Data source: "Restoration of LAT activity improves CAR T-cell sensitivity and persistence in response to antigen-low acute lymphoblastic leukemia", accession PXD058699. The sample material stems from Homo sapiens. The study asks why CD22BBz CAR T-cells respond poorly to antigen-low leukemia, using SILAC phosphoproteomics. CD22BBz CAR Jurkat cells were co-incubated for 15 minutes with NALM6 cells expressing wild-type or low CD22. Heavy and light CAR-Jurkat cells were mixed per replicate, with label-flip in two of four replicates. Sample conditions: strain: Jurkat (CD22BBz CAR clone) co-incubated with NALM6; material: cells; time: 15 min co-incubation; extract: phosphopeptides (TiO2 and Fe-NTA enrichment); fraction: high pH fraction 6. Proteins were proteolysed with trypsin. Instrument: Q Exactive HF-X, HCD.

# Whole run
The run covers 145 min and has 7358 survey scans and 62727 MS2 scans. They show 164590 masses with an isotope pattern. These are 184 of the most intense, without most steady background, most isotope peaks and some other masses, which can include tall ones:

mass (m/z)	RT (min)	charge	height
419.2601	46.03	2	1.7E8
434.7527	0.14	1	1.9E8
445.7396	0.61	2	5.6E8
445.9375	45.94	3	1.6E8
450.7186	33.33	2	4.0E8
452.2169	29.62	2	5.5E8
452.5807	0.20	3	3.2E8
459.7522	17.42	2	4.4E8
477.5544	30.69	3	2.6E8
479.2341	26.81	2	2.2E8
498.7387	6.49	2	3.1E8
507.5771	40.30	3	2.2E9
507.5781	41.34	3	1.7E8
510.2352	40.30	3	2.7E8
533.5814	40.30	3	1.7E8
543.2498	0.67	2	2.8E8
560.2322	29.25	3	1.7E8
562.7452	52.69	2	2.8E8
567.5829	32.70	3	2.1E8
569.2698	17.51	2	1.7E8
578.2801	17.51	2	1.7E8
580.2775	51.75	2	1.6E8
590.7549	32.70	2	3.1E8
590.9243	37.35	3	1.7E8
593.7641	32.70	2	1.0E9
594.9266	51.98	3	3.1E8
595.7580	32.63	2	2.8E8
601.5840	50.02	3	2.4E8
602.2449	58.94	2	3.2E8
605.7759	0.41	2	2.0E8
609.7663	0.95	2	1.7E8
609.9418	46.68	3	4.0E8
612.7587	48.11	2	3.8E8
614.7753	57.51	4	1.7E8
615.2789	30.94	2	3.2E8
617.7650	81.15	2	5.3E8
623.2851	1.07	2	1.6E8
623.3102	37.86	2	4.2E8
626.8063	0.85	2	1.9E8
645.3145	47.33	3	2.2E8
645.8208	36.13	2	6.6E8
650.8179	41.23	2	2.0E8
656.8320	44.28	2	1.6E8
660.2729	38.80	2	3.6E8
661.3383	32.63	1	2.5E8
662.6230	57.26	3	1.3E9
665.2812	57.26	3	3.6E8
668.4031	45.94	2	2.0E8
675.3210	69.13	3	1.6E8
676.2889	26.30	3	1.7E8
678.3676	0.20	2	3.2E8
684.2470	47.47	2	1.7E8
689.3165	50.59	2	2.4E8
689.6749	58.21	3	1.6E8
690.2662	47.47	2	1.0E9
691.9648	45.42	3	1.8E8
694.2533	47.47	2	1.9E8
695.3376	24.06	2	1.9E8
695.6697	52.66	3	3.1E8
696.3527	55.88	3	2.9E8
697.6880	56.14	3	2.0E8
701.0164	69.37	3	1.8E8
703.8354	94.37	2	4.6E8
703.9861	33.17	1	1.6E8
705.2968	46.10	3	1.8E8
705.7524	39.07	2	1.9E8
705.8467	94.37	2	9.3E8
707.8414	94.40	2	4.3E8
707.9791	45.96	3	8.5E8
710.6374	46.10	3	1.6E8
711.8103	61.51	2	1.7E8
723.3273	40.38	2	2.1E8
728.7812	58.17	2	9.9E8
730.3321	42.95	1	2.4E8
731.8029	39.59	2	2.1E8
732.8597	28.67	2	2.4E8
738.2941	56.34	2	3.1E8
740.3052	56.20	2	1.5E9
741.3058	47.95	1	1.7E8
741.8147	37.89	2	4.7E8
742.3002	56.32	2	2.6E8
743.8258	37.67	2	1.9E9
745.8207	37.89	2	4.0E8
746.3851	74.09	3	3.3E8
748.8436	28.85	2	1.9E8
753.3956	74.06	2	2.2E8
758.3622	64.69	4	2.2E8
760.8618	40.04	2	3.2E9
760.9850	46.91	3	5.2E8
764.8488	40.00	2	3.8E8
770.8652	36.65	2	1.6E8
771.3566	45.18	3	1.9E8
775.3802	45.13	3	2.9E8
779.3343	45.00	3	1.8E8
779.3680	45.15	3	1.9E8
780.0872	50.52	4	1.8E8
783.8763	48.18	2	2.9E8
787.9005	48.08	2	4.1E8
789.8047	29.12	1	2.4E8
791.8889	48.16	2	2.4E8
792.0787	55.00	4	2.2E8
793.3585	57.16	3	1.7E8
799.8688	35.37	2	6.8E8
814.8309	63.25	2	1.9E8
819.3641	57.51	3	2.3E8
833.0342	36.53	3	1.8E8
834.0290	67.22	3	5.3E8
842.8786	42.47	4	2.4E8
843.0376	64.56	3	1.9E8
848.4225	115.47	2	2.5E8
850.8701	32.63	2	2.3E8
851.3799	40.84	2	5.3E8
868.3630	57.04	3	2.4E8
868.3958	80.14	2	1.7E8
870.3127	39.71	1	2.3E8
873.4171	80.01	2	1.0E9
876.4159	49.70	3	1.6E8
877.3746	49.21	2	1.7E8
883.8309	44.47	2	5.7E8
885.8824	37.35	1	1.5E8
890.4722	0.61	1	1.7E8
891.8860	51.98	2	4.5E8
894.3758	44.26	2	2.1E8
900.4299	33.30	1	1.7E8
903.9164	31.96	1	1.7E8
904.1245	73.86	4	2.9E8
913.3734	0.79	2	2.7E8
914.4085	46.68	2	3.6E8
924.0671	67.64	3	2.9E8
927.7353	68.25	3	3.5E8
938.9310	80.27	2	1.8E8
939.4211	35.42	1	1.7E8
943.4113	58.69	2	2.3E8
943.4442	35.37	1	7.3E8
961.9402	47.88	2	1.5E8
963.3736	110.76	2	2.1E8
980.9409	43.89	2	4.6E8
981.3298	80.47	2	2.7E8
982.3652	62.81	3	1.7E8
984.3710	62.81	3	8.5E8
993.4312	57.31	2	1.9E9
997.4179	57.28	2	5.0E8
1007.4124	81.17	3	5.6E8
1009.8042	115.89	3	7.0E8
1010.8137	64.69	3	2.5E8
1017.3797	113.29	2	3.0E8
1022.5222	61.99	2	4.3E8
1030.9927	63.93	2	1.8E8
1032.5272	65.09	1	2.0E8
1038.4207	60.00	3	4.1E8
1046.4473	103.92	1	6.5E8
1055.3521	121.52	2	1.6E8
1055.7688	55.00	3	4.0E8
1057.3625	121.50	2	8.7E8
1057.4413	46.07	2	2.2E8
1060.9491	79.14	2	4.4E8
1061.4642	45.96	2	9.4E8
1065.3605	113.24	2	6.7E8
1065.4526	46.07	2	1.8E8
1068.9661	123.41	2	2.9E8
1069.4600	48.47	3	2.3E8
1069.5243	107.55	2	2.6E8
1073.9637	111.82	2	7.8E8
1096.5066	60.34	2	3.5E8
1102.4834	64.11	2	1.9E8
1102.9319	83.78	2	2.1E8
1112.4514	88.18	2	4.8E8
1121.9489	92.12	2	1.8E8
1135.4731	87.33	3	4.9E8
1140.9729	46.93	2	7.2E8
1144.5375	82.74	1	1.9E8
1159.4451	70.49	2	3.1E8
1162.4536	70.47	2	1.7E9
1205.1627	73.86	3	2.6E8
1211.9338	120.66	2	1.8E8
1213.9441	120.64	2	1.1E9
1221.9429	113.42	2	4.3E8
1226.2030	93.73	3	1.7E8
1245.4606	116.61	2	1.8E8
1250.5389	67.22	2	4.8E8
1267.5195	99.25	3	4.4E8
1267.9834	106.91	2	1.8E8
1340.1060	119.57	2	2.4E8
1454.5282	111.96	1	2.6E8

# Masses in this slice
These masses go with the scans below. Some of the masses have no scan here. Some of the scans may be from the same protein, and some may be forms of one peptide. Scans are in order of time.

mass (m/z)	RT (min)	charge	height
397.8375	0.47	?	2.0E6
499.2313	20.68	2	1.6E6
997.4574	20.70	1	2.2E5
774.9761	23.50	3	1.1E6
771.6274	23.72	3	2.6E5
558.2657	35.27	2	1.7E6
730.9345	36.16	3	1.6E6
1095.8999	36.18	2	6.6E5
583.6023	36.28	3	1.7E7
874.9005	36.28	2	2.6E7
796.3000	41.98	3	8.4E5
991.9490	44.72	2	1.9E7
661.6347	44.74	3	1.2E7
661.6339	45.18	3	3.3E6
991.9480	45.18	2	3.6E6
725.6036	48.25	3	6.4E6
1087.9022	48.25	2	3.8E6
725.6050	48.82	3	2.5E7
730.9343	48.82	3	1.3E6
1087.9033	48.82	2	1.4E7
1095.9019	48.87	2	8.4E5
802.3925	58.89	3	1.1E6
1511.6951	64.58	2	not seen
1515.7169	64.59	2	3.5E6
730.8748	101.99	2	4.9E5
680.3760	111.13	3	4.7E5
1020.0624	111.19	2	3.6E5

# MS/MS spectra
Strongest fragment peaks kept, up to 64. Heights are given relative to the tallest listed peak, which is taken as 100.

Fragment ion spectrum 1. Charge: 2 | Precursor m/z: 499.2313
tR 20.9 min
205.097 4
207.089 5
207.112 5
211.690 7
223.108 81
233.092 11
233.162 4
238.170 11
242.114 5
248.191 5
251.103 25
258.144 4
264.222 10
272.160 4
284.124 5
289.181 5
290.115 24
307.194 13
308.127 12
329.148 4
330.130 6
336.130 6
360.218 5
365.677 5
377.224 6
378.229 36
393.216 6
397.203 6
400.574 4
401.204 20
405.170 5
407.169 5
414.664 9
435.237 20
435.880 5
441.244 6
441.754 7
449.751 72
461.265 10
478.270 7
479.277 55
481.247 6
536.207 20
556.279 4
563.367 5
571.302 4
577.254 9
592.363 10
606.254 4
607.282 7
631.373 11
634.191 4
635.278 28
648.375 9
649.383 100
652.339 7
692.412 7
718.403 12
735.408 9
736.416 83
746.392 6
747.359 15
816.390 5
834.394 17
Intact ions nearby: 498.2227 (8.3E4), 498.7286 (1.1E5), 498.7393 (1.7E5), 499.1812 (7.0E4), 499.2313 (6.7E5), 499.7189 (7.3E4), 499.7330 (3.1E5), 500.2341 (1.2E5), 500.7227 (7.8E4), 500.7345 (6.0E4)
Peak labels: 238.170 (y2 +SK(+4)), 405.170 (y3 +S(ph)), 577.254 (y5 +TA), 747.359 (y7 +GL), 834.394 (y8 +S), 251.103 (b2 +YS), 308.127 (b3 +G), 307.194 (y3-H3PO4), 378.229 (y4-H3PO4), 479.277 (y5-H3PO4), 592.363 (y6-H3PO4), 649.383 (y7-H3PO4), 736.416 (y8-H3PO4), 816.390 (y8-H2O), 233.092 (b2-H2O), 290.115 (b3-H2O), 223.108 (a2), 258.144 (int. SGL), 272.160 (int. GLT)
Putative IDs:
1) YSGLTAS(ph)SK(+4) - 90%
2) YSGLTASS(ph)K(+4) - 10%
The doubt is over which residue is modified.

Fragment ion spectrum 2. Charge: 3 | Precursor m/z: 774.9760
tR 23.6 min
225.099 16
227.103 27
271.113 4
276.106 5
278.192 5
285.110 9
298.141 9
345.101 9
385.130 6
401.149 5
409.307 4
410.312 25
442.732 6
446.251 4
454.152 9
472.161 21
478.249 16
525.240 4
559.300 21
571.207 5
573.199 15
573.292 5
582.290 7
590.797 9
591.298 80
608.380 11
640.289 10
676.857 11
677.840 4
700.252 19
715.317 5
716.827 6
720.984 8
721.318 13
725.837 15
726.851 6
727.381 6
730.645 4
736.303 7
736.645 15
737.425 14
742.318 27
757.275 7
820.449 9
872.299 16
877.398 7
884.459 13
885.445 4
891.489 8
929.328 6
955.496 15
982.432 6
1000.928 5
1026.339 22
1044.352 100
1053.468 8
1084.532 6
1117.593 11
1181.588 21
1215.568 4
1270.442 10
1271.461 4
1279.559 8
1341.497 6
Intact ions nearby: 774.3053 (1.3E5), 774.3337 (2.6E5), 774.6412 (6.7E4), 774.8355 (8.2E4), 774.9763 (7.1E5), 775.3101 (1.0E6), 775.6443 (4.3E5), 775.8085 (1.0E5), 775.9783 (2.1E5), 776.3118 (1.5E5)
Peak labels: 410.312 (y3 +PR(+6)K(+4)), 982.432 (y7), 1053.468 (y8 +A), 1279.559 (y10 +PE), 640.289 (y10++), 225.099 (b2 +HS), 385.130 (b3 +C(cam)), 472.161 (b4 +S), 285.110 (b5++ +P), 700.252 (b6 +M), 757.275 (b7 +G), 872.299 (b8 +D), 929.328 (b9 +G), 1044.352 (b10 +D), 571.207 (b11++ +P), 1270.442 (b12 +E), 1341.497 (b13 +A), 559.300 (y4-H2O), 608.380 (y5-H3PO4), 737.425 (y6-H3PO4), 884.459 (y7-H3PO4), 442.732 (y7-H3PO4++), 955.496 (y8-H3PO4), 478.249 (y8-H3PO4++), 1084.532 (y9-H3PO4), 1181.588 (y10-H3PO4), 1215.568 (y10-CH4SO), 591.298 (y10-H3PO4++), 877.398 (y16-H3PO4++), 1000.928 (y18-H3PO4++), 454.152 (b4-H2O), 276.106 (b5-H2O++), 1026.339 (b10-H2O), 742.318 (parent-H3PO4+++), 227.103 (int. PE), 298.141 (int. PEA), 345.101 (int. GDGD), 401.149 (int. PMGD), 573.199 (int. PMGDGD)
Putative IDs:
1) HSC(cam)SPMGDGDPEAM(ox)EES(ph)PR(+6)K(+4) - 99%

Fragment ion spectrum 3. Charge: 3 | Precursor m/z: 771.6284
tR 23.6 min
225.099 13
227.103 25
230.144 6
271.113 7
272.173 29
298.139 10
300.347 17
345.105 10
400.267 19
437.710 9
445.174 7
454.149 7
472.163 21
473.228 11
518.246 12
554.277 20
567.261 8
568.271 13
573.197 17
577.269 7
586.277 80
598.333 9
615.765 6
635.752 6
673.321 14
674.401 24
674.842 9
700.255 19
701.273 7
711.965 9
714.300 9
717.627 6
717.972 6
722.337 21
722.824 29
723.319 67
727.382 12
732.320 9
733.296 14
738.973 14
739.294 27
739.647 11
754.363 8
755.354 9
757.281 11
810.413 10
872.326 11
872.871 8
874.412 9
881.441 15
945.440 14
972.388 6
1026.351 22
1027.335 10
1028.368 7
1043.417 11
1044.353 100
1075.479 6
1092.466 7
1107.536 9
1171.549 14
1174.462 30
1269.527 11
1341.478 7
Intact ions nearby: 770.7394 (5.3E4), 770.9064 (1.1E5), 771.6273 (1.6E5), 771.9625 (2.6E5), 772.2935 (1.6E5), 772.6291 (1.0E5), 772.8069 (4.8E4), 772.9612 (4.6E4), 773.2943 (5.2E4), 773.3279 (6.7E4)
Compared with scan 2, the neutral mass is about 10.04 Da lighter. Recurring here: that scan's b2, b4, b6, b7, b10 and b13. Shifted by that mass: that scan's y3 to 400.267, y7 to 972.388, y8 to 1043.417, y10 to 1269.527.
Peak labels: 400.267 (y3 +PRK), 567.261 (y4 +S(ph)), 972.388 (y7 +M(ox)EE), 1043.417 (y8 +A), 1269.527 (y10 +PE), 225.099 (b2 +HS), 472.163 (b4 +C(cam)S), 700.255 (b6 +PM), 757.281 (b7 +G), 1044.353 (b10 +DGD), 1341.478 (b13 +PEA), 598.333 (y5-H3PO4), 727.382 (y6-H3PO4), 874.412 (y7-H3PO4), 437.710 (y7-H3PO4++), 945.440 (y8-H3PO4), 473.228 (y8-H3PO4++), 1171.549 (y10-H3PO4), 586.277 (y10-H3PO4++), 454.149 (b4-H2O), 1026.351 (b10-H2O), 738.973 (parent-H3PO4+++), 227.103 (int. PE), 298.139 (int. PEA), 345.105 (int. GDGD), 445.174 (int. PEAM(ox)), 573.197 (int. PMGDGD)
Putative IDs:
1) HSC(cam)SPMGDGDPEAM(ox)EES(ph)PRK - 99%

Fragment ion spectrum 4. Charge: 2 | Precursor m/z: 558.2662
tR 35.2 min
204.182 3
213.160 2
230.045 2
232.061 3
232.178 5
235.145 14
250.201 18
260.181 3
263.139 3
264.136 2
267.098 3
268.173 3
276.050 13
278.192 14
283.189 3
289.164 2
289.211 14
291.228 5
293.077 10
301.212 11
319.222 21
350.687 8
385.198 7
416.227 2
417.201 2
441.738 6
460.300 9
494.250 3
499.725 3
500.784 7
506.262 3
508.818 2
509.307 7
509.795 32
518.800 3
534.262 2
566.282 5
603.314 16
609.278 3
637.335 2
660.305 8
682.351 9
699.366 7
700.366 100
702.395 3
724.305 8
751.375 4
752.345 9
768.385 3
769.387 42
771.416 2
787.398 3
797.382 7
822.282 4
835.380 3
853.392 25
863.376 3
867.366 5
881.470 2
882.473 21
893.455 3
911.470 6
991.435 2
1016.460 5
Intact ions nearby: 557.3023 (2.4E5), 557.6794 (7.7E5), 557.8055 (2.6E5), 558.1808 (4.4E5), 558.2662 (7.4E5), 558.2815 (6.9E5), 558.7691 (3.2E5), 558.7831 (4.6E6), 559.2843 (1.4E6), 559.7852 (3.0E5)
Peak labels: 268.173 (y2 +SR(+6)), 509.307 (y4 +IQ), 752.345 (y5 +Y(ph)), 853.392 (y6 +T), 1016.460 (y7 +Y), 263.139 (b2 +VY), 835.380 (y6-H2O), 499.725 (y7-H2O++), 235.145 (a2)
Putative IDs:
1) VYTY(ph)IQSR(+6) - 75%
2) anything else - 25%

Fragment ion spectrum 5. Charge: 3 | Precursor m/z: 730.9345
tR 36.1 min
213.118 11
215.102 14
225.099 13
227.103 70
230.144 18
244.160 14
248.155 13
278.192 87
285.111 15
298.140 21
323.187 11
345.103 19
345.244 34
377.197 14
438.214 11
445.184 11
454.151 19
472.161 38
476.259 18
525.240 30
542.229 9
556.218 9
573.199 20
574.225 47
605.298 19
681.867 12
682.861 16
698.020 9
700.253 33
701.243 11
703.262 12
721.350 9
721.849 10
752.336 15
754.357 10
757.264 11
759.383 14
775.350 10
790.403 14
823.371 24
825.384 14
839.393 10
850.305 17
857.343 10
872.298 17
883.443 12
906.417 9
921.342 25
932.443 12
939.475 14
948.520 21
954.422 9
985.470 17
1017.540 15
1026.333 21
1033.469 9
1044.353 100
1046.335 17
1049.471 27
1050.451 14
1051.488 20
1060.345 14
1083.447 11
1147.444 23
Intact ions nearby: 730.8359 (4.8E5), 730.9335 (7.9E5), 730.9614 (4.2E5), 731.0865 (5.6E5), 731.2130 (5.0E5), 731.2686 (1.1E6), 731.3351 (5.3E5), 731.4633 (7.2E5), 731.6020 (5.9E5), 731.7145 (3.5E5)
Compared with scan 3, the neutral mass is about 122.08 Da lighter. The peaks in common include that scan's b2, b4, b6, b7 and b10. Shifted by that mass: that scan's y3 to 278.192 (y2 here), y4 to 445.184 (y3 here), y7 to 850.305 (y6 here), y8 to 921.342 (y7 here), y10 to 1147.444 (y9 here).
Peak labels: 278.192 (y2 +PR(+6)), 445.184 (y3 +S(ph)), 574.225 (y4 +E), 703.262 (y5 +E), 850.305 (y6 +M(ox)), 921.342 (y7 +A), 1147.444 (y9 +PE), 225.099 (b2 +HS), 472.161 (b4 +C(cam)S), 285.111 (b5++ +P), 700.253 (b6 +M), 757.264 (b7 +G), 872.298 (b8 +D), 1044.353 (b10 +GD), 476.259 (y4-H3PO4), 556.218 (y4-H2O), 605.298 (y5-H3PO4), 752.336 (y6-H3PO4), 823.371 (y7-H3PO4), 857.343 (y7-CH4SO), 1049.471 (y9-H3PO4), 1083.447 (y9-CH4SO), 525.240 (y9-H3PO4++), 454.151 (b4-H2O), 1026.333 (b10-H2O), 227.103 (int. PE), 298.140 (int. PEA), 345.103 (int. GDGD), 573.199 (int. PMGDGD)
Putative IDs:
1) HSC(cam)SPMGDGDPEAM(ox)EES(ph)PR(+6) - 99%

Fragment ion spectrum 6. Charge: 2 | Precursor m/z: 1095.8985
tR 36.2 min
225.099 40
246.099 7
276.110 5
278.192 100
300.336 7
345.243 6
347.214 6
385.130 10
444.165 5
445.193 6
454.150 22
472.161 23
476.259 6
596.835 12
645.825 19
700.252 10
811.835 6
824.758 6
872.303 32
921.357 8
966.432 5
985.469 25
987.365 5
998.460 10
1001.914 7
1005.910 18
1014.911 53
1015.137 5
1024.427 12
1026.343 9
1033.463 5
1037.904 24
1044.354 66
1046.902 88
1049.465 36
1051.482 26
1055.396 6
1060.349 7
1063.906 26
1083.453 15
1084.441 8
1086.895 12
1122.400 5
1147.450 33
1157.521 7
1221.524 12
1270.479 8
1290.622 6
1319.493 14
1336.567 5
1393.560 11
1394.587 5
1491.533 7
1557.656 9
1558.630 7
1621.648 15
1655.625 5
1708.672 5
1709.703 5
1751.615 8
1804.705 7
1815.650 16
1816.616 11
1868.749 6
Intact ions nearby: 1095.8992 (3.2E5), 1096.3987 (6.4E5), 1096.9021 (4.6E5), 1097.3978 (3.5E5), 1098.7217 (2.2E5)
The same neutral mass as scan 5, at another charge and at about the same time. Recurring here: that scan's b4, b6, b8, b10, y2, y3, y7 and y9.
Peak labels: 278.192 (y2 +PR(+6)), 445.193 (y3 +S(ph)), 921.357 (y7), 1147.450 (y9 +PE), 1319.493 (y11 +GD), 1491.533 (y13 +GD), 225.099 (b2 +HS), 385.130 (b3 +C(cam)), 472.161 (b4 +S), 700.252 (b6 +PM), 872.303 (b8 +GD), 1044.354 (b10 +GD), 347.214 (y3-H3PO4), 476.259 (y4-H3PO4), 1049.465 (y9-H3PO4), 1083.453 (y9-CH4SO), 1221.524 (y11-H3PO4), 1393.560 (y13-H3PO4), 1621.648 (y15-H3PO4), 454.150 (b4-H2O), 1026.343 (b10-H2O), 444.165 (a4), 1046.902 (parent-H3PO4++), 1063.906 (parent-CH4SO++), 1086.895 (parent-H2O++)
Putative IDs:
1) HSC(cam)SPMGDGDPEAM(ox)EES(ph)PR(+6) - 99%

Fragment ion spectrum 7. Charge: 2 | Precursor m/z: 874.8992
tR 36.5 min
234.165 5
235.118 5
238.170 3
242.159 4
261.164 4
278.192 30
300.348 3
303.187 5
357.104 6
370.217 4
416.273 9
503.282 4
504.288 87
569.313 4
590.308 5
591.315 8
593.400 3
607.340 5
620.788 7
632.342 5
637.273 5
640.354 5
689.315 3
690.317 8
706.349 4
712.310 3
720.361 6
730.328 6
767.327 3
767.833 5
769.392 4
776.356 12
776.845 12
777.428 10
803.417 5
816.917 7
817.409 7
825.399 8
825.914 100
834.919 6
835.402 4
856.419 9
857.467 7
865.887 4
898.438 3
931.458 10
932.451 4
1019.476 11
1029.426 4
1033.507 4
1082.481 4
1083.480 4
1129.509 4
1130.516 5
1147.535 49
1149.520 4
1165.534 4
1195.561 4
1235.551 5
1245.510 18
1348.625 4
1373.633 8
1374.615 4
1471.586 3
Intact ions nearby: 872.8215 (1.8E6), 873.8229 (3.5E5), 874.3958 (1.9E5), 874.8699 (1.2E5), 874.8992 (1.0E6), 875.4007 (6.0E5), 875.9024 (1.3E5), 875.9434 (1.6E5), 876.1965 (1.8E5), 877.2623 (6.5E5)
Peak labels: 278.192 (y2 +PR(+6)), 504.288 (y4 +PE), 720.361 (y6 +TD), 1019.476 (y9 +PSD), 1235.551 (y11 +SE), 1348.625 (y12 +I), 234.165 (b2 +R(+6)A), 730.328 (b6), 1029.426 (b9 +PSD), 1245.510 (b11 +TD), 1471.586 (b13 +PE), 261.164 (y2-NH3), 1130.516 (y10-H2O), 303.187 (b3-H3PO4), 416.273 (b4-H3PO4), 632.342 (b6-H3PO4), 712.310 (b6-H2O), 931.458 (b9-H3PO4), 1147.535 (b11-H3PO4), 1373.633 (b13-H3PO4), 825.914 (parent-H3PO4++), 865.887 (parent-H2O++)
Putative IDs:
1) R(+6)AS(ph)ISEPSDTDPEPR(+6) - 99%

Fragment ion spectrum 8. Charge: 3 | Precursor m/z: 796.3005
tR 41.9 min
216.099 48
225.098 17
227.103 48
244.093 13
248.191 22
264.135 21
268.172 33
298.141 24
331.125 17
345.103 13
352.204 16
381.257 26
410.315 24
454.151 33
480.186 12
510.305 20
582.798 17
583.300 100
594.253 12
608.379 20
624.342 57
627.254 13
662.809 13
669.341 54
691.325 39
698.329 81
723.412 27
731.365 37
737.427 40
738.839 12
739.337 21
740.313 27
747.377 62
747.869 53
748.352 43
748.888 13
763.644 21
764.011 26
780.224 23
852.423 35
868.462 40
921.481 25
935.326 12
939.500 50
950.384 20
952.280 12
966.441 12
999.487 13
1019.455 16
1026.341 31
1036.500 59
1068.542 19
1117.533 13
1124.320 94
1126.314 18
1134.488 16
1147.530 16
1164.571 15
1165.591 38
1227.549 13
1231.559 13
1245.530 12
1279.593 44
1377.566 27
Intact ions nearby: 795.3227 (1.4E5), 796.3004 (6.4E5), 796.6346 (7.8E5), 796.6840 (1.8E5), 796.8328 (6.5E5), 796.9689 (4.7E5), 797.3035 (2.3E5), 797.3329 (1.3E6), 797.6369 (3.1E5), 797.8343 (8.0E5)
Peak labels: 410.315 (y3 +PR(+6)K(+4)), 966.441 (y7), 225.098 (b2 +HS), 780.224 (b6), 952.280 (b8 +GD), 1124.320 (b10 +GD), 608.379 (y5-H3PO4), 737.427 (y6-H3PO4), 868.462 (y7-H3PO4), 939.500 (y8-H3PO4), 1019.455 (y8-H2O), 1068.542 (y9-H3PO4), 1165.591 (y10-H3PO4), 583.300 (y10-H3PO4++), 454.151 (b4-H3PO4), 1026.341 (b10-H3PO4), 763.644 (parent-H3PO4+++), 298.141 (int. PEA), 345.103 (int. GDGD)
Putative IDs:
1) HSC(cam)S(ph)PMGDGDPEAMEES(ph)PR(+6)K(+4) - 95%

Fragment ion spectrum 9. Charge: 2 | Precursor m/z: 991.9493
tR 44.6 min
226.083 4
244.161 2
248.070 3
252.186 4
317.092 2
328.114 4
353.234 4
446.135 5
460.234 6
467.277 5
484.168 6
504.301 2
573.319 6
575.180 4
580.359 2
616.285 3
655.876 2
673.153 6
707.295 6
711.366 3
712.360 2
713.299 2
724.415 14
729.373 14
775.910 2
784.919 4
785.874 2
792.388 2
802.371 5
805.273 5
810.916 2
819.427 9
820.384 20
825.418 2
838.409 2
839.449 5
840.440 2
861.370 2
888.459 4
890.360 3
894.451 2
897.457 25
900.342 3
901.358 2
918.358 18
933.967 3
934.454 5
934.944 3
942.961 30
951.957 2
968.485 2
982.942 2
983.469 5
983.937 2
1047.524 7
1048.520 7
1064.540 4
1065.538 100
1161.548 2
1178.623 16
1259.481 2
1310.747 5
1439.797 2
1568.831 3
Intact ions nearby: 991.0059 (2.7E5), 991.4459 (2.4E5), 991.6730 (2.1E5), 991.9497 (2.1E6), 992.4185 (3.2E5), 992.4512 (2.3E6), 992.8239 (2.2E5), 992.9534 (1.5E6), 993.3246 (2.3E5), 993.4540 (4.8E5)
Peak labels: 252.186 (y2 +TK(+4)), 353.234 (y3 +T), 467.277 (y4 +N), 580.359 (y5 +L), 724.415 (y7 +GS), 839.449 (y8 +D), 968.485 (y9 +E), 1065.538 (y10 +P), 1178.623 (y11 +I), 1310.747 (y12 +K(+4)), 655.876 (y12++), 1439.797 (y13 +E), 1568.831 (y14 +E), 784.919 (y14++), 248.070 (b2 +SC(cam)), 673.153 (b5 +S(ph)EE), 805.273 (b6 +K(+4)), 918.358 (b7 +I), 1259.481 (b10 +PED), 1047.524 (y10-H2O), 1048.520 (y10-NH3), 775.910 (y14-H2O++), 819.427 (y15-H3PO4++), 317.092 (b3-H3PO4), 446.135 (b4-H3PO4), 575.180 (b5-H3PO4), 707.295 (b6-H3PO4), 820.384 (b7-H3PO4), 900.342 (b7-H2O), 890.360 (a7), 942.961 (parent-H3PO4++), 982.942 (parent-H2O++), 504.301 (int. EEK(+4)I)
Putative IDs:
1) SC(cam)S(ph)EEK(+4)IPEDGSLNTTK(+4) - 99%

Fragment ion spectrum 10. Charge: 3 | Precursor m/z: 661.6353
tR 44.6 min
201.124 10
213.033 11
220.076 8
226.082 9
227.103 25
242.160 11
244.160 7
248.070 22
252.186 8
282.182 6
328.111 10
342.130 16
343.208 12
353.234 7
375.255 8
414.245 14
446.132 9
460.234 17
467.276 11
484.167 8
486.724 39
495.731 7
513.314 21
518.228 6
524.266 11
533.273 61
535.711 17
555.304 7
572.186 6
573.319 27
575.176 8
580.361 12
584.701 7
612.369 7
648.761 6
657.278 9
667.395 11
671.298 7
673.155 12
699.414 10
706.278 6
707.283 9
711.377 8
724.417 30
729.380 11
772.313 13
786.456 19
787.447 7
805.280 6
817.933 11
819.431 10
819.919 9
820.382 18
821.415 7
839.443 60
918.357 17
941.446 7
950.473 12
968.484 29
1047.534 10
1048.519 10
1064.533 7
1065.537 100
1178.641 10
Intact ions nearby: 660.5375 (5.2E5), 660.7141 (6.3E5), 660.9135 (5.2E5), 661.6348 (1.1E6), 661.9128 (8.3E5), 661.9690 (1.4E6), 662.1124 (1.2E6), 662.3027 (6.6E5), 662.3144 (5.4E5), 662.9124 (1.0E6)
The same neutral mass as scan 9, in a different charge state and at about the same time. Recurring here: scan 9's y2, y3, y4, y5, y7, y8, y9 and y10.
Peak labels: 252.186 (y2 +TK(+4)), 353.234 (y3 +T), 467.276 (y4 +N), 580.361 (y5 +L), 667.395 (y6 +S), 724.417 (y7 +G), 839.443 (y8 +D), 968.484 (y9 +E), 1065.537 (y10 +P), 533.273 (y10++), 248.070 (b2 +SC(cam)), 673.155 (b5 +S(ph)EE), 805.280 (b6 +K(+4)), 918.357 (b7 +I), 950.473 (y9-H2O), 1047.534 (y10-H2O), 1048.519 (y10-NH3), 524.266 (y10-H2O++), 819.431 (y15-H3PO4++), 446.132 (b4-H3PO4), 575.176 (b5-H3PO4), 820.382 (b7-H3PO4), 220.076 (a2), 201.124 (int. SL), 227.103 (int. PE), 342.130 (int. PED), 375.255 (int. EK(+4)I)
Putative IDs:
1) SC(cam)S(ph)EEK(+4)IPEDGSLNTTK(+4) - 98%

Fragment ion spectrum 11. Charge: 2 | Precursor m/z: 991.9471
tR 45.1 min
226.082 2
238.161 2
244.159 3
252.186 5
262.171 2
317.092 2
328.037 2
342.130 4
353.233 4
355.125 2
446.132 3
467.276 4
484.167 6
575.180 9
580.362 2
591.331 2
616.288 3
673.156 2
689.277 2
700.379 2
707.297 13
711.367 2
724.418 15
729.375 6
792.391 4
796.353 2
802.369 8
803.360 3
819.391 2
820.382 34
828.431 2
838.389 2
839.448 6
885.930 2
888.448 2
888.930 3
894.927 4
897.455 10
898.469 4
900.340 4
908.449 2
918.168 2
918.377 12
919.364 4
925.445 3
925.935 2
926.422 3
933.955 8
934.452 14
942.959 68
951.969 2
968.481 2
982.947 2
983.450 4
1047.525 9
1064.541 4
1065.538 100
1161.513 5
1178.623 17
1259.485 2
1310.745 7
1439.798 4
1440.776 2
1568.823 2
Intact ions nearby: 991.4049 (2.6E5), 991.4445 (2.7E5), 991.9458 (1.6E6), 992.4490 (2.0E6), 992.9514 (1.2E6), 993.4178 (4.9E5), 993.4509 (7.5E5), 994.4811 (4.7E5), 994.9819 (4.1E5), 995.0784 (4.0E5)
Same precursor as scan 9. A modification may sit on another residue here, which would move the fragments between the two sites. Shared peaks include scan 9's y7, y8, y9, y10, y11, y12, y13 and y14.
Peak labels: 252.186 (y2 +TK(+4)), 353.233 (y3 +T), 467.276 (y4 +N), 580.362 (y5 +L), 724.418 (y7 +GS), 839.448 (y8 +D), 968.481 (y9 +E), 1065.538 (y10 +P), 1178.623 (y11 +I), 1310.745 (y12 +K(+4)), 1439.798 (y13 +E), 1568.823 (y14 +E), 828.431 (y15++ +S), 908.449 (y16++ +C(cam)), 328.037 (b2 +S(ph)C(cam)), 673.156 (b5 +SEE), 1259.485 (b10), 1047.525 (y10-H2O), 317.092 (b3-H3PO4), 446.132 (b4-H3PO4), 575.180 (b5-H3PO4), 707.297 (b6-H3PO4), 820.382 (b7-H3PO4), 900.340 (b7-H2O), 1161.513 (b10-H3PO4), 942.959 (parent-H3PO4++), 982.947 (parent-H2O++), 244.159 (int. EK(+4)-H2O), 262.171 (int. EK(+4)), 342.130 (int. PED), 983.450 (parent-H2O++ isotope)
Putative IDs:
1) S(ph)C(cam)SEEK(+4)IPEDGSLNTTK(+4) - 99%

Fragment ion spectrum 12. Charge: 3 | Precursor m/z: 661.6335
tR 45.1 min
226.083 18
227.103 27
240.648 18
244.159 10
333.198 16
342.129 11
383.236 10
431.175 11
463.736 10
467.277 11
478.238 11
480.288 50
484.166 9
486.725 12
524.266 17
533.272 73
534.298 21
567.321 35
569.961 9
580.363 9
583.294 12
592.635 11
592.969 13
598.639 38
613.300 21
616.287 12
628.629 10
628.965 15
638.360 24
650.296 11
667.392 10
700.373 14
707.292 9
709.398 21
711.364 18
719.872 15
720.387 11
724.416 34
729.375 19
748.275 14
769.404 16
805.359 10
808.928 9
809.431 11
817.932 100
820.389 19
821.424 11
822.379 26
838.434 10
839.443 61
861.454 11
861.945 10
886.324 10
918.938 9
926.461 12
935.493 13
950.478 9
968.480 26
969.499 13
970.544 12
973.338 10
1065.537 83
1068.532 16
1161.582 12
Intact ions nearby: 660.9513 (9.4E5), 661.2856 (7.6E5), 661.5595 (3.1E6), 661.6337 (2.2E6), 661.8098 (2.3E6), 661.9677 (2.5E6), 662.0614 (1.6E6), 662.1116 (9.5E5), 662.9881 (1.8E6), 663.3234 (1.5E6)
The same neutral mass as scan 11, at another charge and at about the same time. The peaks in common include that scan's y4, y5, y7, y8, y9 and y10.
Peak labels: 467.277 (y4), 580.363 (y5 +L), 667.392 (y6 +S), 724.416 (y7 +G), 839.443 (y8 +D), 968.480 (y9 +E), 1065.537 (y10 +P), 533.272 (y10++), 821.424 (y8-H2O), 950.478 (y9-H2O), 524.266 (y10-H2O++), 1161.582 (y11-NH3), 707.292 (b6-H3PO4), 820.389 (b7-H3PO4), 342.129 (int. PED)
Putative IDs:
1) S(ph)C(cam)SEEK(+4)IPEDGSLNTTK(+4) - 65%
2) SC(cam)S(ph)EEK(+4)IPEDGSLNTTK(+4) - 30%
The doubt is over which residue is modified.

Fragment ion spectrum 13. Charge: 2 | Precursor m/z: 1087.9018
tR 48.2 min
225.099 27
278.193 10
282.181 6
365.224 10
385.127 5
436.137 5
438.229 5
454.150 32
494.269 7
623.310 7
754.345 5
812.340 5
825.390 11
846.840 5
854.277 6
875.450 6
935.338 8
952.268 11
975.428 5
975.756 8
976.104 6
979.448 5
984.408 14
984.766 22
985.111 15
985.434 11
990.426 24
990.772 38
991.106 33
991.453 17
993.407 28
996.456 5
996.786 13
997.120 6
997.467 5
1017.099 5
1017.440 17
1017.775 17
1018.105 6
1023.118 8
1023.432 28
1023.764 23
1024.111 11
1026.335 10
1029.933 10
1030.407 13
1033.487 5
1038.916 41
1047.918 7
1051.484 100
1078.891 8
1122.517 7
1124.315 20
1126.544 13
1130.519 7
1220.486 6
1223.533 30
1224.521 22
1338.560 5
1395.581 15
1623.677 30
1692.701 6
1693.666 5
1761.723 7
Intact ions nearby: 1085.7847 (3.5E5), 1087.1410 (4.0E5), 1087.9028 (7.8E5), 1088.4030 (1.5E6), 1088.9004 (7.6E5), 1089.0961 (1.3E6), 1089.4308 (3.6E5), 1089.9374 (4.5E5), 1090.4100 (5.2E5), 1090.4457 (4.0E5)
Against scan 6, the neutral mass is about 15.99 Da lighter. Shared peaks include that scan's b2, b3 and y2.
Peak labels: 278.193 (y2 +PR(+6)), 365.224 (y3 +S), 494.269 (y4 +E), 623.310 (y5 +E), 754.345 (y6 +M), 825.390 (y7 +A), 1051.484 (y9 +PE), 1223.533 (y11 +GD), 1338.560 (y12 +D), 1395.581 (y13 +G), 1623.677 (y15 +PM), 812.340 (y15++), 225.099 (b2 +HS), 385.127 (b3 +C(cam)), 952.268 (b8), 1124.315 (b10 +GD), 1692.701 (y16-H3PO4), 454.150 (b4-H3PO4), 1026.335 (b10-H3PO4), 1038.916 (parent-H3PO4++), 1078.891 (parent-H2O++)
Putative IDs:
1) HSC(cam)S(ph)PMGDGDPEAMEESPR(+6) - 99%

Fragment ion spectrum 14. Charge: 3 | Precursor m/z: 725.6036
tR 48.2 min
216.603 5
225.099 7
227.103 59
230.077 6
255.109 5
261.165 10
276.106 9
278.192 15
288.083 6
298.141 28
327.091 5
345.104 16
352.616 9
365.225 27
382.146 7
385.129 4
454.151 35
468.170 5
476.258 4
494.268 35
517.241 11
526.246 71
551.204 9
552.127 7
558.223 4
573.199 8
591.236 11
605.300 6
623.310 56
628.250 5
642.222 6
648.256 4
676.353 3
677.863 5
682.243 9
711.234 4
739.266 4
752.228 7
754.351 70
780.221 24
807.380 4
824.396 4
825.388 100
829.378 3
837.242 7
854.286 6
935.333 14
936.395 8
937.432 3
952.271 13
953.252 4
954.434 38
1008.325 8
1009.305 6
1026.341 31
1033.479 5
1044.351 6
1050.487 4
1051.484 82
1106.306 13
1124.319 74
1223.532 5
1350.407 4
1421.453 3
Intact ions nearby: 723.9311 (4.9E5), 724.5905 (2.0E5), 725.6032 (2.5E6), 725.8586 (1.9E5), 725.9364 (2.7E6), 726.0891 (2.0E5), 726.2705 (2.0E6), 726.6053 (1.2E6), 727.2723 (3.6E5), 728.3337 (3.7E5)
Same neutral mass as scan 13, in a different charge state and at about the same time. Shared peaks include that scan's y2, y3, y4, y5, y6, y7, y9 and y11.
Peak labels: 278.192 (y2 +PR(+6)), 365.225 (y3 +S), 494.268 (y4 +E), 623.310 (y5 +E), 754.351 (y6 +M), 825.388 (y7 +A), 954.434 (y8 +E), 1051.484 (y9 +P), 526.246 (y9++), 1223.532 (y11 +GD), 225.099 (b2 +HS), 385.129 (b3 +C(cam)), 552.127 (b4 +S(ph)), 780.221 (b6 +PM), 837.242 (b7 +G), 952.271 (b8 +D), 1124.319 (b10 +GD), 1350.407 (b12 +PE), 1421.453 (b13 +A), 711.234 (b13++), 261.165 (y2-NH3), 476.258 (y4-H2O), 605.300 (y5-H2O), 807.380 (y7-H2O), 1033.479 (y9-H2O), 517.241 (y9-H2O++), 454.151 (b4-H3PO4), 551.204 (b5-H3PO4), 276.106 (b5-H3PO4++), 682.243 (b6-H3PO4), 739.266 (b7-H3PO4), 854.286 (b8-H3PO4), 1026.341 (b10-H3PO4), 1106.306 (b10-H2O), 752.228 (a6), 227.103 (int. PE), 230.077 (int. GDG), 288.083 (int. DGD), 298.141 (int. PEA), 345.104 (int. GDGD), 558.223 (int. PEAME), 573.199 (int. PMGDGD)
Putative IDs:
1) HSC(cam)S(ph)PMGDGDPEAMEESPR(+6) - 99%

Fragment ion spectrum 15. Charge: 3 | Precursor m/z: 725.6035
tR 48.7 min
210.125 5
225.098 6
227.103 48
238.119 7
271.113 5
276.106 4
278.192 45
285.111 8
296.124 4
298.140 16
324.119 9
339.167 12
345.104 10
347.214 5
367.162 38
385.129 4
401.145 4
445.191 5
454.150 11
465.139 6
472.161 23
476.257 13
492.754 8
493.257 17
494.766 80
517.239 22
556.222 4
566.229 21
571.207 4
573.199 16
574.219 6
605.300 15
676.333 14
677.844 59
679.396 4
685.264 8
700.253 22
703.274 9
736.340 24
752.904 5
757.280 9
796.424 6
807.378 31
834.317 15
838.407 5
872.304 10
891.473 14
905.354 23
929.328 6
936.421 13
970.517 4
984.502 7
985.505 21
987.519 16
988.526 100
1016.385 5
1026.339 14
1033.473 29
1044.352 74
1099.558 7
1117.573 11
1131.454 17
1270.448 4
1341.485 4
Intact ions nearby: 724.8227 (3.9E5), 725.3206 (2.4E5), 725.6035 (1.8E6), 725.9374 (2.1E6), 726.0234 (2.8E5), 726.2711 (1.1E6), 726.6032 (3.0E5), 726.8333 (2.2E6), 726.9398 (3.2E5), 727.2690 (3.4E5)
The same precursor as scan 14 and at about the same time. A modification may sit on another residue here, which would move the fragments between the two sites. Shared peaks include that scan's b2, b3 and y2.
Peak labels: 278.192 (y2 +PR(+6)), 445.191 (y3 +S(ph)), 703.274 (y5 +EE), 834.317 (y6 +M), 905.354 (y7 +A), 1131.454 (y9 +PE), 566.229 (y9++), 225.098 (b2 +HS), 385.129 (b3 +C(cam)), 472.161 (b4 +S), 285.111 (b5++ +P), 700.253 (b6 +M), 757.280 (b7 +G), 872.304 (b8 +D), 929.328 (b9 +G), 1044.352 (b10 +D), 571.207 (b11++ +P), 1270.448 (b12 +E), 1341.485 (b13 +A), 347.214 (y3-H3PO4), 476.257 (y4-H3PO4), 556.222 (y4-H2O), 605.300 (y5-H3PO4), 685.264 (y5-H2O), 736.340 (y6-H3PO4), 807.378 (y7-H3PO4), 936.421 (y8-H3PO4), 1016.385 (y8-H2O), 1033.473 (y9-H3PO4), 517.239 (y9-H3PO4++), 454.150 (b4-H2O), 276.106 (b5-H2O++), 1026.339 (b10-H2O), 227.103 (int. PE), 298.140 (int. PEA), 345.104 (int. GDGD), 573.199 (int. PMGDGD)
Putative IDs:
1) HSC(cam)SPMGDGDPEAMEES(ph)PR(+6) - 99%

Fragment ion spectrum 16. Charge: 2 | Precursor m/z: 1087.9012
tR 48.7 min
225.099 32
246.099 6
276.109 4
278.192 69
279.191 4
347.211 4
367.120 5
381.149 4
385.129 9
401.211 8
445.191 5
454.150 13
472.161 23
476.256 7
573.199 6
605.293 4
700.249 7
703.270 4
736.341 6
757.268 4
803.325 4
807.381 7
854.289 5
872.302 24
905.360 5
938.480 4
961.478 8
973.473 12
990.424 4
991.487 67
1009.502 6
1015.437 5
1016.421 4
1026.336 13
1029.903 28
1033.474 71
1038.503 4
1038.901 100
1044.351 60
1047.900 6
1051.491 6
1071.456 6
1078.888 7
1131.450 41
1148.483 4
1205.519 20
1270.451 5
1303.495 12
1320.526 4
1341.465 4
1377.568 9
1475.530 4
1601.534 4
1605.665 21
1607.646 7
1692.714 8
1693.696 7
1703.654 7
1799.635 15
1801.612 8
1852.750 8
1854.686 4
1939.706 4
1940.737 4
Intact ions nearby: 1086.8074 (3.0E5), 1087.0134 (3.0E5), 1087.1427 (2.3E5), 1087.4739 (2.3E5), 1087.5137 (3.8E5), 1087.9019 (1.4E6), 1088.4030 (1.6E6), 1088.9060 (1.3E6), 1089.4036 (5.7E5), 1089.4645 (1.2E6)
The same neutral mass as scan 15, at another charge and at about the same time. The peaks in common include that scan's b8, b10, b12, y2, y3, y5, y7 and y9.
Peak labels: 278.192 (y2 +PR(+6)), 445.191 (y3 +S(ph)), 703.270 (y5 +EE), 905.360 (y7 +AM), 1131.450 (y9 +PE), 1303.495 (y11 +GD), 1475.530 (y13 +GD), 1703.654 (y15 +PM), 225.099 (b2 +HS), 385.129 (b3 +C(cam)), 472.161 (b4 +S), 700.249 (b6 +PM), 757.268 (b7 +G), 872.302 (b8 +D), 1044.351 (b10 +GD), 1270.451 (b12 +PE), 347.211 (y3-H3PO4), 476.256 (y4-H3PO4), 605.293 (y5-H3PO4), 736.341 (y6-H3PO4), 807.381 (y7-H3PO4), 1033.474 (y9-H3PO4), 1205.519 (y11-H3PO4), 1377.568 (y13-H3PO4), 1605.665 (y15-H3PO4), 803.325 (y15-H3PO4++), 1692.714 (y16-H3PO4), 367.120 (b3-H2O), 454.150 (b4-H2O), 854.289 (b8-H2O), 1026.336 (b10-H2O), 1799.635 (b17-H3PO4), 1038.901 (parent-H3PO4++), 1078.888 (parent-H2O++), 573.199 (int. PMGDGD)
Putative IDs:
1) HSC(cam)SPMGDGDPEAMEES(ph)PR(+6) - 99%

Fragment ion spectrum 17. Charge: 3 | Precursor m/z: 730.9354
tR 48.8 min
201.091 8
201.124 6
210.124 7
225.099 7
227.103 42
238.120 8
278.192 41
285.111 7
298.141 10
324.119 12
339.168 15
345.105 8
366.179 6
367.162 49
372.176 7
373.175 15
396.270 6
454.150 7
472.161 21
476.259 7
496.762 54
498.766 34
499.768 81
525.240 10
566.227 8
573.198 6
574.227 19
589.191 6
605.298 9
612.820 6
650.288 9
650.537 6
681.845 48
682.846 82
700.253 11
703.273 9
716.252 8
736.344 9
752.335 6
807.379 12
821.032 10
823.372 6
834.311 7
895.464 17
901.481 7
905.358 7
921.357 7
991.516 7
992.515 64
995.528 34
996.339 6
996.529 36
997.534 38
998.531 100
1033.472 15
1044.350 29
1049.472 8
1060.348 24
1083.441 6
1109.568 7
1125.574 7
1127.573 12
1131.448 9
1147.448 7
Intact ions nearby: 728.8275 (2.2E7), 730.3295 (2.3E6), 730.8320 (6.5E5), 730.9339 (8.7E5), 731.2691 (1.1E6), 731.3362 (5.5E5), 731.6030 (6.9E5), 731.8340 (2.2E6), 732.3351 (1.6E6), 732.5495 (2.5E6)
The same neutral mass as scan 6, at another charge, but 13 min later. A modification may sit on another residue here, which would move the fragments between the two sites. The peaks in common include that scan's b2, b4 and y2.
Peak labels: 278.192 (y2 +PR(+6)), 574.227 (y4 +ES(ph)), 703.273 (y5 +E), 834.311 (y6 +M), 905.358 (y7 +A), 1131.448 (y9 +PE), 566.227 (y9++), 225.099 (b2 +HS), 472.161 (b4 +C(cam)S), 285.111 (b5++ +P), 716.252 (b6 +M(ox)), 1060.348 (b10), 476.259 (y4-H3PO4), 605.298 (y5-H3PO4), 736.344 (y6-H3PO4), 807.379 (y7-H3PO4), 1033.472 (y9-H3PO4), 454.150 (b4-H2O)
Putative IDs:
1) HSC(cam)SPM(ox)GDGDPEAMEES(ph)PR(+6) - 99%

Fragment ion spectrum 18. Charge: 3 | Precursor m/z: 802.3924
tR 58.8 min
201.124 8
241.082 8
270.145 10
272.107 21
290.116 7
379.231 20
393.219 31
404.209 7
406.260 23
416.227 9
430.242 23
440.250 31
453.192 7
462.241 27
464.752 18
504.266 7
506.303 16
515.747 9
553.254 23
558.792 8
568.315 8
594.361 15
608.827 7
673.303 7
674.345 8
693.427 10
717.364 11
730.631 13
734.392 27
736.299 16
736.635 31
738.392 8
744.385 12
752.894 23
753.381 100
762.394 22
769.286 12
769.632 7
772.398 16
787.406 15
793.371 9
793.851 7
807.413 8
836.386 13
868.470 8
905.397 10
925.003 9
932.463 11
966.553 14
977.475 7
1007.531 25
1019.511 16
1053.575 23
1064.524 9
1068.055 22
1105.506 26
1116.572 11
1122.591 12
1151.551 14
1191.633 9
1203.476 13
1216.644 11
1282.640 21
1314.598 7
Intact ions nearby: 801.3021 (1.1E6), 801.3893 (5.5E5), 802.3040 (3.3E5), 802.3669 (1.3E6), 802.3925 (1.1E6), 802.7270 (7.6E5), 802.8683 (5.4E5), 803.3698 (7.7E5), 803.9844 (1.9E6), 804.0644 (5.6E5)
Peak labels: 379.231 (y3 +PMK(+4)), 932.463 (y8), 1019.511 (y9 +S), 1116.572 (y10 +P), 558.792 (y10++), 836.386 (y15++), 734.392 (b7), 416.227 (b8++ +P), 464.752 (b9++ +P), 1122.591 (b11 +PP), 1282.640 (y12-H3PO4), 787.406 (y15-H3PO4++), 868.470 (y16-H3PO4++), 925.003 (y17-H3PO4++), 1068.055 (y20-H3PO4++), 717.364 (b7-NH3), 1007.531 (b10-H2O), 504.266 (b10-H2O++), 1191.633 (b12-H3PO4)
Putative IDs:
1) ATGNDLR(+6)PPPPS(ph)PSSDLTHPMK(+4) - 99%

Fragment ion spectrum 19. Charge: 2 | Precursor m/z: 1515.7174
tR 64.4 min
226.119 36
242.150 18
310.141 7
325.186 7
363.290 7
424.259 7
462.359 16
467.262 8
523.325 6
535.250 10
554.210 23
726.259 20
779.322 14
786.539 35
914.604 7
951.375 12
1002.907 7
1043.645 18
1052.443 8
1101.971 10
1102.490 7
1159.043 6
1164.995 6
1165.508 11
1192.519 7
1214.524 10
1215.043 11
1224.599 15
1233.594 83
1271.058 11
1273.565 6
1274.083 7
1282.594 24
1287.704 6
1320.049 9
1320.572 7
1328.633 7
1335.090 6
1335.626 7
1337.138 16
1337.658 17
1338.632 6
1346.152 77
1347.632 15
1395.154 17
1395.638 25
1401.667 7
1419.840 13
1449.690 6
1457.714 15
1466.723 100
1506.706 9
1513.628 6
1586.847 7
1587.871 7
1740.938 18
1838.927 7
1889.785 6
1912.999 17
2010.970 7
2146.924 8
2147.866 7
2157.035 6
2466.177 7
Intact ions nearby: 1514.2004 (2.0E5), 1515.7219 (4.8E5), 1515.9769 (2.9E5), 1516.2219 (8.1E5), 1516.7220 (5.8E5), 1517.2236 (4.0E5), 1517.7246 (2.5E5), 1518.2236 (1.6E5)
Peak labels: 363.290 (y3 +VLK(+4)), 462.359 (y4 +V), 786.539 (y7 +PQV), 914.604 (y8 +Q), 1043.645 (y9 +E), 1287.704 (y11 +ED), 1419.840 (y12 +K(+4)), 1838.927 (y15 +HS(ph)D), 2010.970 (y17 +GD), 1282.594 (y22++), 1395.154 (y24++ +PQ), 242.150 (b2 +IQ), 467.262 (b4 +PQ), 1192.519 (b11), 1740.938 (y15-H3PO4), 1912.999 (y17-H3PO4), 2157.035 (y19-H3PO4), 2466.177 (y22-H3PO4), 1233.594 (y22-H3PO4++), 1273.565 (y22-H2O++), 1274.083 (y22-NH3++), 1346.152 (y24-H3PO4++), 1513.628 (b14-H3PO4), 1889.785 (b17-H3PO4), 2146.924 (b19-H3PO4), 1466.723 (parent-H3PO4++), 1506.706 (parent-H2O++), 226.119 (int. QP), 310.141 (int. PPD), 325.186 (int. PQV), 424.259 (int. PQVV), 523.325 (int. PQVVV), 535.250 (int. PQPPD), 554.210 (int. PPDED)
Putative IDs:
1) IQPQPPDEDGDHS(ph)DK(+4)EDEQPQVVVLK(+4) - 99%

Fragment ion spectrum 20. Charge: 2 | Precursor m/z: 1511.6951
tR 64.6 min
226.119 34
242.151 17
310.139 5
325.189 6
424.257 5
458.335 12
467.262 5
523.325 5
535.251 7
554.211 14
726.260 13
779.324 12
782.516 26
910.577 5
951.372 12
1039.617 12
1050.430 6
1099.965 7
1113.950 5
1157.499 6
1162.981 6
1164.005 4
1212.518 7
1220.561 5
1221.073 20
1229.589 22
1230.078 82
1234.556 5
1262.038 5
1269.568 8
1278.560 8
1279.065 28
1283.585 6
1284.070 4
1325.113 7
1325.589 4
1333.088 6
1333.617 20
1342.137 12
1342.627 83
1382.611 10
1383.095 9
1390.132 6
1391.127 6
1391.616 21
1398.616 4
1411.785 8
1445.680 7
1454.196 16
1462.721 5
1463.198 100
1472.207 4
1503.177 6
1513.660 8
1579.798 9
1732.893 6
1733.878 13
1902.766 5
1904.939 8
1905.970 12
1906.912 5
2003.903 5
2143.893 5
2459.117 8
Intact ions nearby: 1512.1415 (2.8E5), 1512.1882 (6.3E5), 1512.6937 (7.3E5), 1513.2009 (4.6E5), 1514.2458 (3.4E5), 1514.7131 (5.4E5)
Against scan 19, the neutral mass is about 8.04 Da lighter. The peaks in common include scan 19's b2 and b4. Moved by the same mass, divided by the ion's charge: scan 19's y12 to 1411.785, y22++ to 1278.560, y24++ to 1391.127.
Peak labels: 458.335 (y4), 782.516 (y7 +PQV), 910.577 (y8 +Q), 1039.617 (y9 +E), 1411.785 (y12 +KED), 1278.560 (y22++), 1391.127 (y24++ +PQ), 242.151 (b2 +IQ), 467.262 (b4 +PQ), 1732.893 (y15-H3PO4), 1904.939 (y17-H3PO4), 1269.568 (y22-H2O++), 1342.137 (y24-H3PO4++), 1382.611 (y24-NH3++), 1283.585 (b23-H3PO4++), 1503.177 (parent-NH3++), 310.139 (int. PPD), 325.189 (int. PQV), 424.257 (int. PQVV), 523.325 (int. PQVVV), 535.251 (int. PQPPD), 554.211 (int. PPDED)
Putative IDs:
1) IQPQPPDEDGDHS(ph)DKEDEQPQVVVLK - 90%

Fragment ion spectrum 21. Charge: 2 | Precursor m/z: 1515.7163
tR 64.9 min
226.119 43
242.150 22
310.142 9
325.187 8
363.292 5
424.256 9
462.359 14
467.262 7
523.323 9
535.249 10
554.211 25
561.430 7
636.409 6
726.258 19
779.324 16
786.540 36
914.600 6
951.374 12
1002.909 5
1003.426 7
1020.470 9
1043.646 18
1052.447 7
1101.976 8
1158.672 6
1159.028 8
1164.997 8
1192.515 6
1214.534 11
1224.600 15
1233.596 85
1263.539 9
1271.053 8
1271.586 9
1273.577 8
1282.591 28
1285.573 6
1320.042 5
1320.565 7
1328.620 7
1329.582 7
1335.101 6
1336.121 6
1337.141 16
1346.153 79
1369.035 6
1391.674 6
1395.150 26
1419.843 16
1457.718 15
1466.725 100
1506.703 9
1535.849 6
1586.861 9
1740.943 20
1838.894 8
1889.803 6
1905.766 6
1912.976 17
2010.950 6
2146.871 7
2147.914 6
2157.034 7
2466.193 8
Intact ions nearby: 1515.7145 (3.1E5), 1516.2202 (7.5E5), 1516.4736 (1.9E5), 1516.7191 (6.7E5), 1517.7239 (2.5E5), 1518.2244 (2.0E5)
Same precursor as scan 19 and at about the same time. Shared peaks include scan 19's y4, y7, y8, y9, y12, y17, y22++ and y24++.
Peak labels: 363.292 (y3 +VLK(+4)), 462.359 (y4 +V), 561.430 (y5 +V), 786.540 (y7 +PQ), 914.600 (y8 +Q), 1043.646 (y9 +E), 1158.672 (y10 +D), 1419.843 (y12 +K(+4)E), 2010.950 (y17), 1282.591 (y22++), 1395.150 (y24++ +PQ), 242.150 (b2 +IQ), 467.262 (b4 +PQ), 1020.470 (b9), 1192.515 (b11 +GD), 1329.582 (b12 +H), 1740.943 (y15-H3PO4), 1912.976 (y17-H3PO4), 2157.034 (y19-H3PO4), 2466.193 (y22-H3PO4), 1233.596 (y22-H3PO4++), 1273.577 (y22-H2O++), 1346.153 (y24-H3PO4++), 1889.803 (b17-H3PO4), 1285.573 (b23-H3PO4++), 1391.674 (b25-H3PO4++), 1466.725 (parent-H3PO4++), 1506.703 (parent-H2O++), 226.119 (int. QP), 310.142 (int. PPD), 325.187 (int. PQV), 424.256 (int. PQVV), 523.323 (int. PQVVV), 554.211 (int. PPDED), 636.409 (int. PQVVVL)
Putative IDs:
1) IQPQPPDEDGDHS(ph)DK(+4)EDEQPQVVVLK(+4) - 99%

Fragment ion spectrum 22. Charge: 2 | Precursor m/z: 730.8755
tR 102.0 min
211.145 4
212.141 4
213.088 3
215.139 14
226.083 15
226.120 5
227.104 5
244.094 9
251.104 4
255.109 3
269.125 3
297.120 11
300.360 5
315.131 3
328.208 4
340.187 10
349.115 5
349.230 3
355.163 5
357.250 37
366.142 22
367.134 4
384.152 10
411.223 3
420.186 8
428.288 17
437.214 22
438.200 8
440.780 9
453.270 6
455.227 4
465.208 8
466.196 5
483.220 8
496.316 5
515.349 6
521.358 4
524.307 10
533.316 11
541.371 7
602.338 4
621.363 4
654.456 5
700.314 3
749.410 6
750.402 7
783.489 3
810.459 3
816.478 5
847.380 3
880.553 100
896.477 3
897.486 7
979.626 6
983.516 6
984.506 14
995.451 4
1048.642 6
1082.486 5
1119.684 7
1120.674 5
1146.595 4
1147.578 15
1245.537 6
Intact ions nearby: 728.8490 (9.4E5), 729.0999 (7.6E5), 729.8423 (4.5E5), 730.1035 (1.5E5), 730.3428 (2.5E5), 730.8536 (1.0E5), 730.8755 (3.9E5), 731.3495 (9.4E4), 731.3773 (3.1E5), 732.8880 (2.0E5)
Peak labels: 357.250 (y3 +PIK), 428.288 (y4 +A), 541.371 (y5 +L), 654.456 (y6 +L), 880.553 (y8 +PE), 440.780 (y8++), 979.626 (y9 +V), 244.094 (b2 +EN), 315.131 (b3 +A), 1048.642 (y10-H3PO4), 1119.684 (y11-H3PO4), 226.083 (b2-H2O), 297.120 (b3-H2O), 384.152 (b4-H3PO4), 483.220 (b5-H3PO4), 211.145 (int. PI), 227.104 (int. PE), 340.187 (int. PEL), 453.270 (int. PELL), 524.307 (int. PELLA), 621.363 (int. PELLAP)
Putative IDs:
1) ENAS(ph)VPELLAPIK - 99%

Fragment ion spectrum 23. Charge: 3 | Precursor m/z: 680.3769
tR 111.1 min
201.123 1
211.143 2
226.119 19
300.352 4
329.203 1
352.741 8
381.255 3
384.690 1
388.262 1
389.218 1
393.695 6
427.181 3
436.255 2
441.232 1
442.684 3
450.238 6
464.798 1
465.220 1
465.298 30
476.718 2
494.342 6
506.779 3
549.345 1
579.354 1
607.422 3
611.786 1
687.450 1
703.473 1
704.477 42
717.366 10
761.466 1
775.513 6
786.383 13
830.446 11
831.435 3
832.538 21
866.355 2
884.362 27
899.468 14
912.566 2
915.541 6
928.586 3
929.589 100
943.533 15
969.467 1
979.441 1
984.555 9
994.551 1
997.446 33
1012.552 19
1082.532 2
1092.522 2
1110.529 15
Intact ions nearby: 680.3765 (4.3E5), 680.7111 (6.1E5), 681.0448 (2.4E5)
Peak labels: 381.255 (y3 +SLR(+6)), 494.342 (y4 +L), 607.422 (y5 +I), 704.477 (y6 +P), 352.741 (y6++), 775.513 (y7 +A), 388.262 (y7++), 832.538 (y8 +G), 929.589 (y9 +P), 465.298 (y9++), 427.181 (b3 +S(ph)PR(+6)), 884.362 (b8), 442.684 (b8++), 997.446 (b9 +L), 1110.529 (b10 +L), 687.450 (y6-NH3), 912.566 (y9-NH3), 329.203 (b3-H3PO4), 786.383 (b8-H3PO4), 866.355 (b8-H2O), 393.695 (b8-H3PO4++), 899.468 (b9-H3PO4), 979.441 (b9-H2O), 450.238 (b9-H3PO4++), 1012.552 (b10-H3PO4), 1092.522 (b10-H2O), 506.779 (b10-H3PO4++), 1082.532 (a10), 201.123 (int. LS), 211.143 (int. LP), 226.119 (int. PGA), 436.255 (int. PGAPI)
Putative IDs:
1) S(ph)PR(+6)PTGSDLLPGAPILSLR(+6) - 95%

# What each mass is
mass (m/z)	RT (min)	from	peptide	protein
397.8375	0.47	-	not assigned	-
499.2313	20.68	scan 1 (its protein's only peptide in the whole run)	YSGLTAS(ph)SK(+4) (site uncertain)	KIAA1143 (rests on one peptide)
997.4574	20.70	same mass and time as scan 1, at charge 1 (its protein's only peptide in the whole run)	YSGLTAS(ph)SK(+4) (site uncertain)	KIAA1143 (rests on one peptide)
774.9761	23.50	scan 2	HSC(cam)SPMGDGDPEAM(ox)EES(ph)PR(+6)K(+4)	USP36
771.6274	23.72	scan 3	HSC(cam)SPMGDGDPEAM(ox)EES(ph)PRK	USP36
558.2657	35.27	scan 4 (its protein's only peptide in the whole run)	VYTY(ph)IQSR(+6) (uncertain)	DYRK2 (or a close relative), if the peptide is right (rests on one peptide)
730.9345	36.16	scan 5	HSC(cam)SPMGDGDPEAM(ox)EES(ph)PR(+6)	USP36
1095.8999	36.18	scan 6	HSC(cam)SPMGDGDPEAM(ox)EES(ph)PR(+6)	USP36
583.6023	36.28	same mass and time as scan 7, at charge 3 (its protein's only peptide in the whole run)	R(+6)AS(ph)ISEPSDTDPEPR(+6)	STK11IP (rests on one peptide)
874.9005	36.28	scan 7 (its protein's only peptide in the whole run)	R(+6)AS(ph)ISEPSDTDPEPR(+6)	STK11IP (rests on one peptide)
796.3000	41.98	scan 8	HSC(cam)S(ph)PMGDGDPEAMEES(ph)PR(+6)K(+4)	USP36
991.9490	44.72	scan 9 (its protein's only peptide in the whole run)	SC(cam)S(ph)EEK(+4)IPEDGSLNTTK(+4)	TGFBR2 (rests on one peptide)
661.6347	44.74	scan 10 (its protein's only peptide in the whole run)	SC(cam)S(ph)EEK(+4)IPEDGSLNTTK(+4)	TGFBR2 (rests on one peptide)
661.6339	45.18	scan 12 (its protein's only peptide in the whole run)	S(ph)C(cam)SEEK(+4)IPEDGSLNTTK(+4) (site uncertain)	TGFBR2 (rests on one peptide)
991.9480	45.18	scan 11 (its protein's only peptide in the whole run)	S(ph)C(cam)SEEK(+4)IPEDGSLNTTK(+4)	TGFBR2 (rests on one peptide)
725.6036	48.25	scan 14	HSC(cam)S(ph)PMGDGDPEAMEESPR(+6)	USP36
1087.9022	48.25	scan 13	HSC(cam)S(ph)PMGDGDPEAMEESPR(+6)	USP36
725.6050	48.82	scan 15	HSC(cam)SPMGDGDPEAMEES(ph)PR(+6)	USP36
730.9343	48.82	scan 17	HSC(cam)SPM(ox)GDGDPEAMEES(ph)PR(+6)	USP36
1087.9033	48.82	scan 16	HSC(cam)SPMGDGDPEAMEES(ph)PR(+6)	USP36
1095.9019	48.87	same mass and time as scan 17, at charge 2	HSC(cam)SPM(ox)GDGDPEAMEES(ph)PR(+6)	USP36
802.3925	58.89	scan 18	ATGNDLR(+6)PPPPS(ph)PSSDLTHPMK(+4)	USP36
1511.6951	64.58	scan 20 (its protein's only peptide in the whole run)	IQPQPPDEDGDHS(ph)DKEDEQPQVVVLK	KIAA1143 (rests on one peptide)
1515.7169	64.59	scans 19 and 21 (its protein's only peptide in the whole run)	IQPQPPDEDGDHS(ph)DK(+4)EDEQPQVVVLK(+4)	KIAA1143 (rests on one peptide)
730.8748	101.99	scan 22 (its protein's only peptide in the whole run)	ENAS(ph)VPELLAPIK	ZXDC (rests on one peptide)
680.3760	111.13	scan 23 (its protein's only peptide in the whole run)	S(ph)PR(+6)PTGSDLLPGAPILSLR(+6)	STK11IP (rests on one peptide)
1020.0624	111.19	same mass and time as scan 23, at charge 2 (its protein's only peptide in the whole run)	S(ph)PR(+6)PTGSDLLPGAPILSLR(+6)	STK11IP (rests on one peptide)

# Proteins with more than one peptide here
- Scans 1, 19, 20 and 21: 2 peptides of Uncharacterized protein KIAA1143 (KIAA1143, Q96AT1). These scans cover residues 38-63 and 109-117 of its 154 residues.
- Scans 2, 3, 5, 6, 8, 13, 14, 15, 16, 17 and 18: 3 peptides of Ubiquitin carboxyl-terminal hydrolase 36 (USP36, Q9P275). These scans cover residues 702-723 and 936-955 of its 1123 residues.
- Scans 7 and 23: 2 peptides of Serine/threonine-protein kinase 11-interacting protein (STK11IP, Q8N1F8). These scans cover residues 385-399 and 599-617 of its 1088 residues.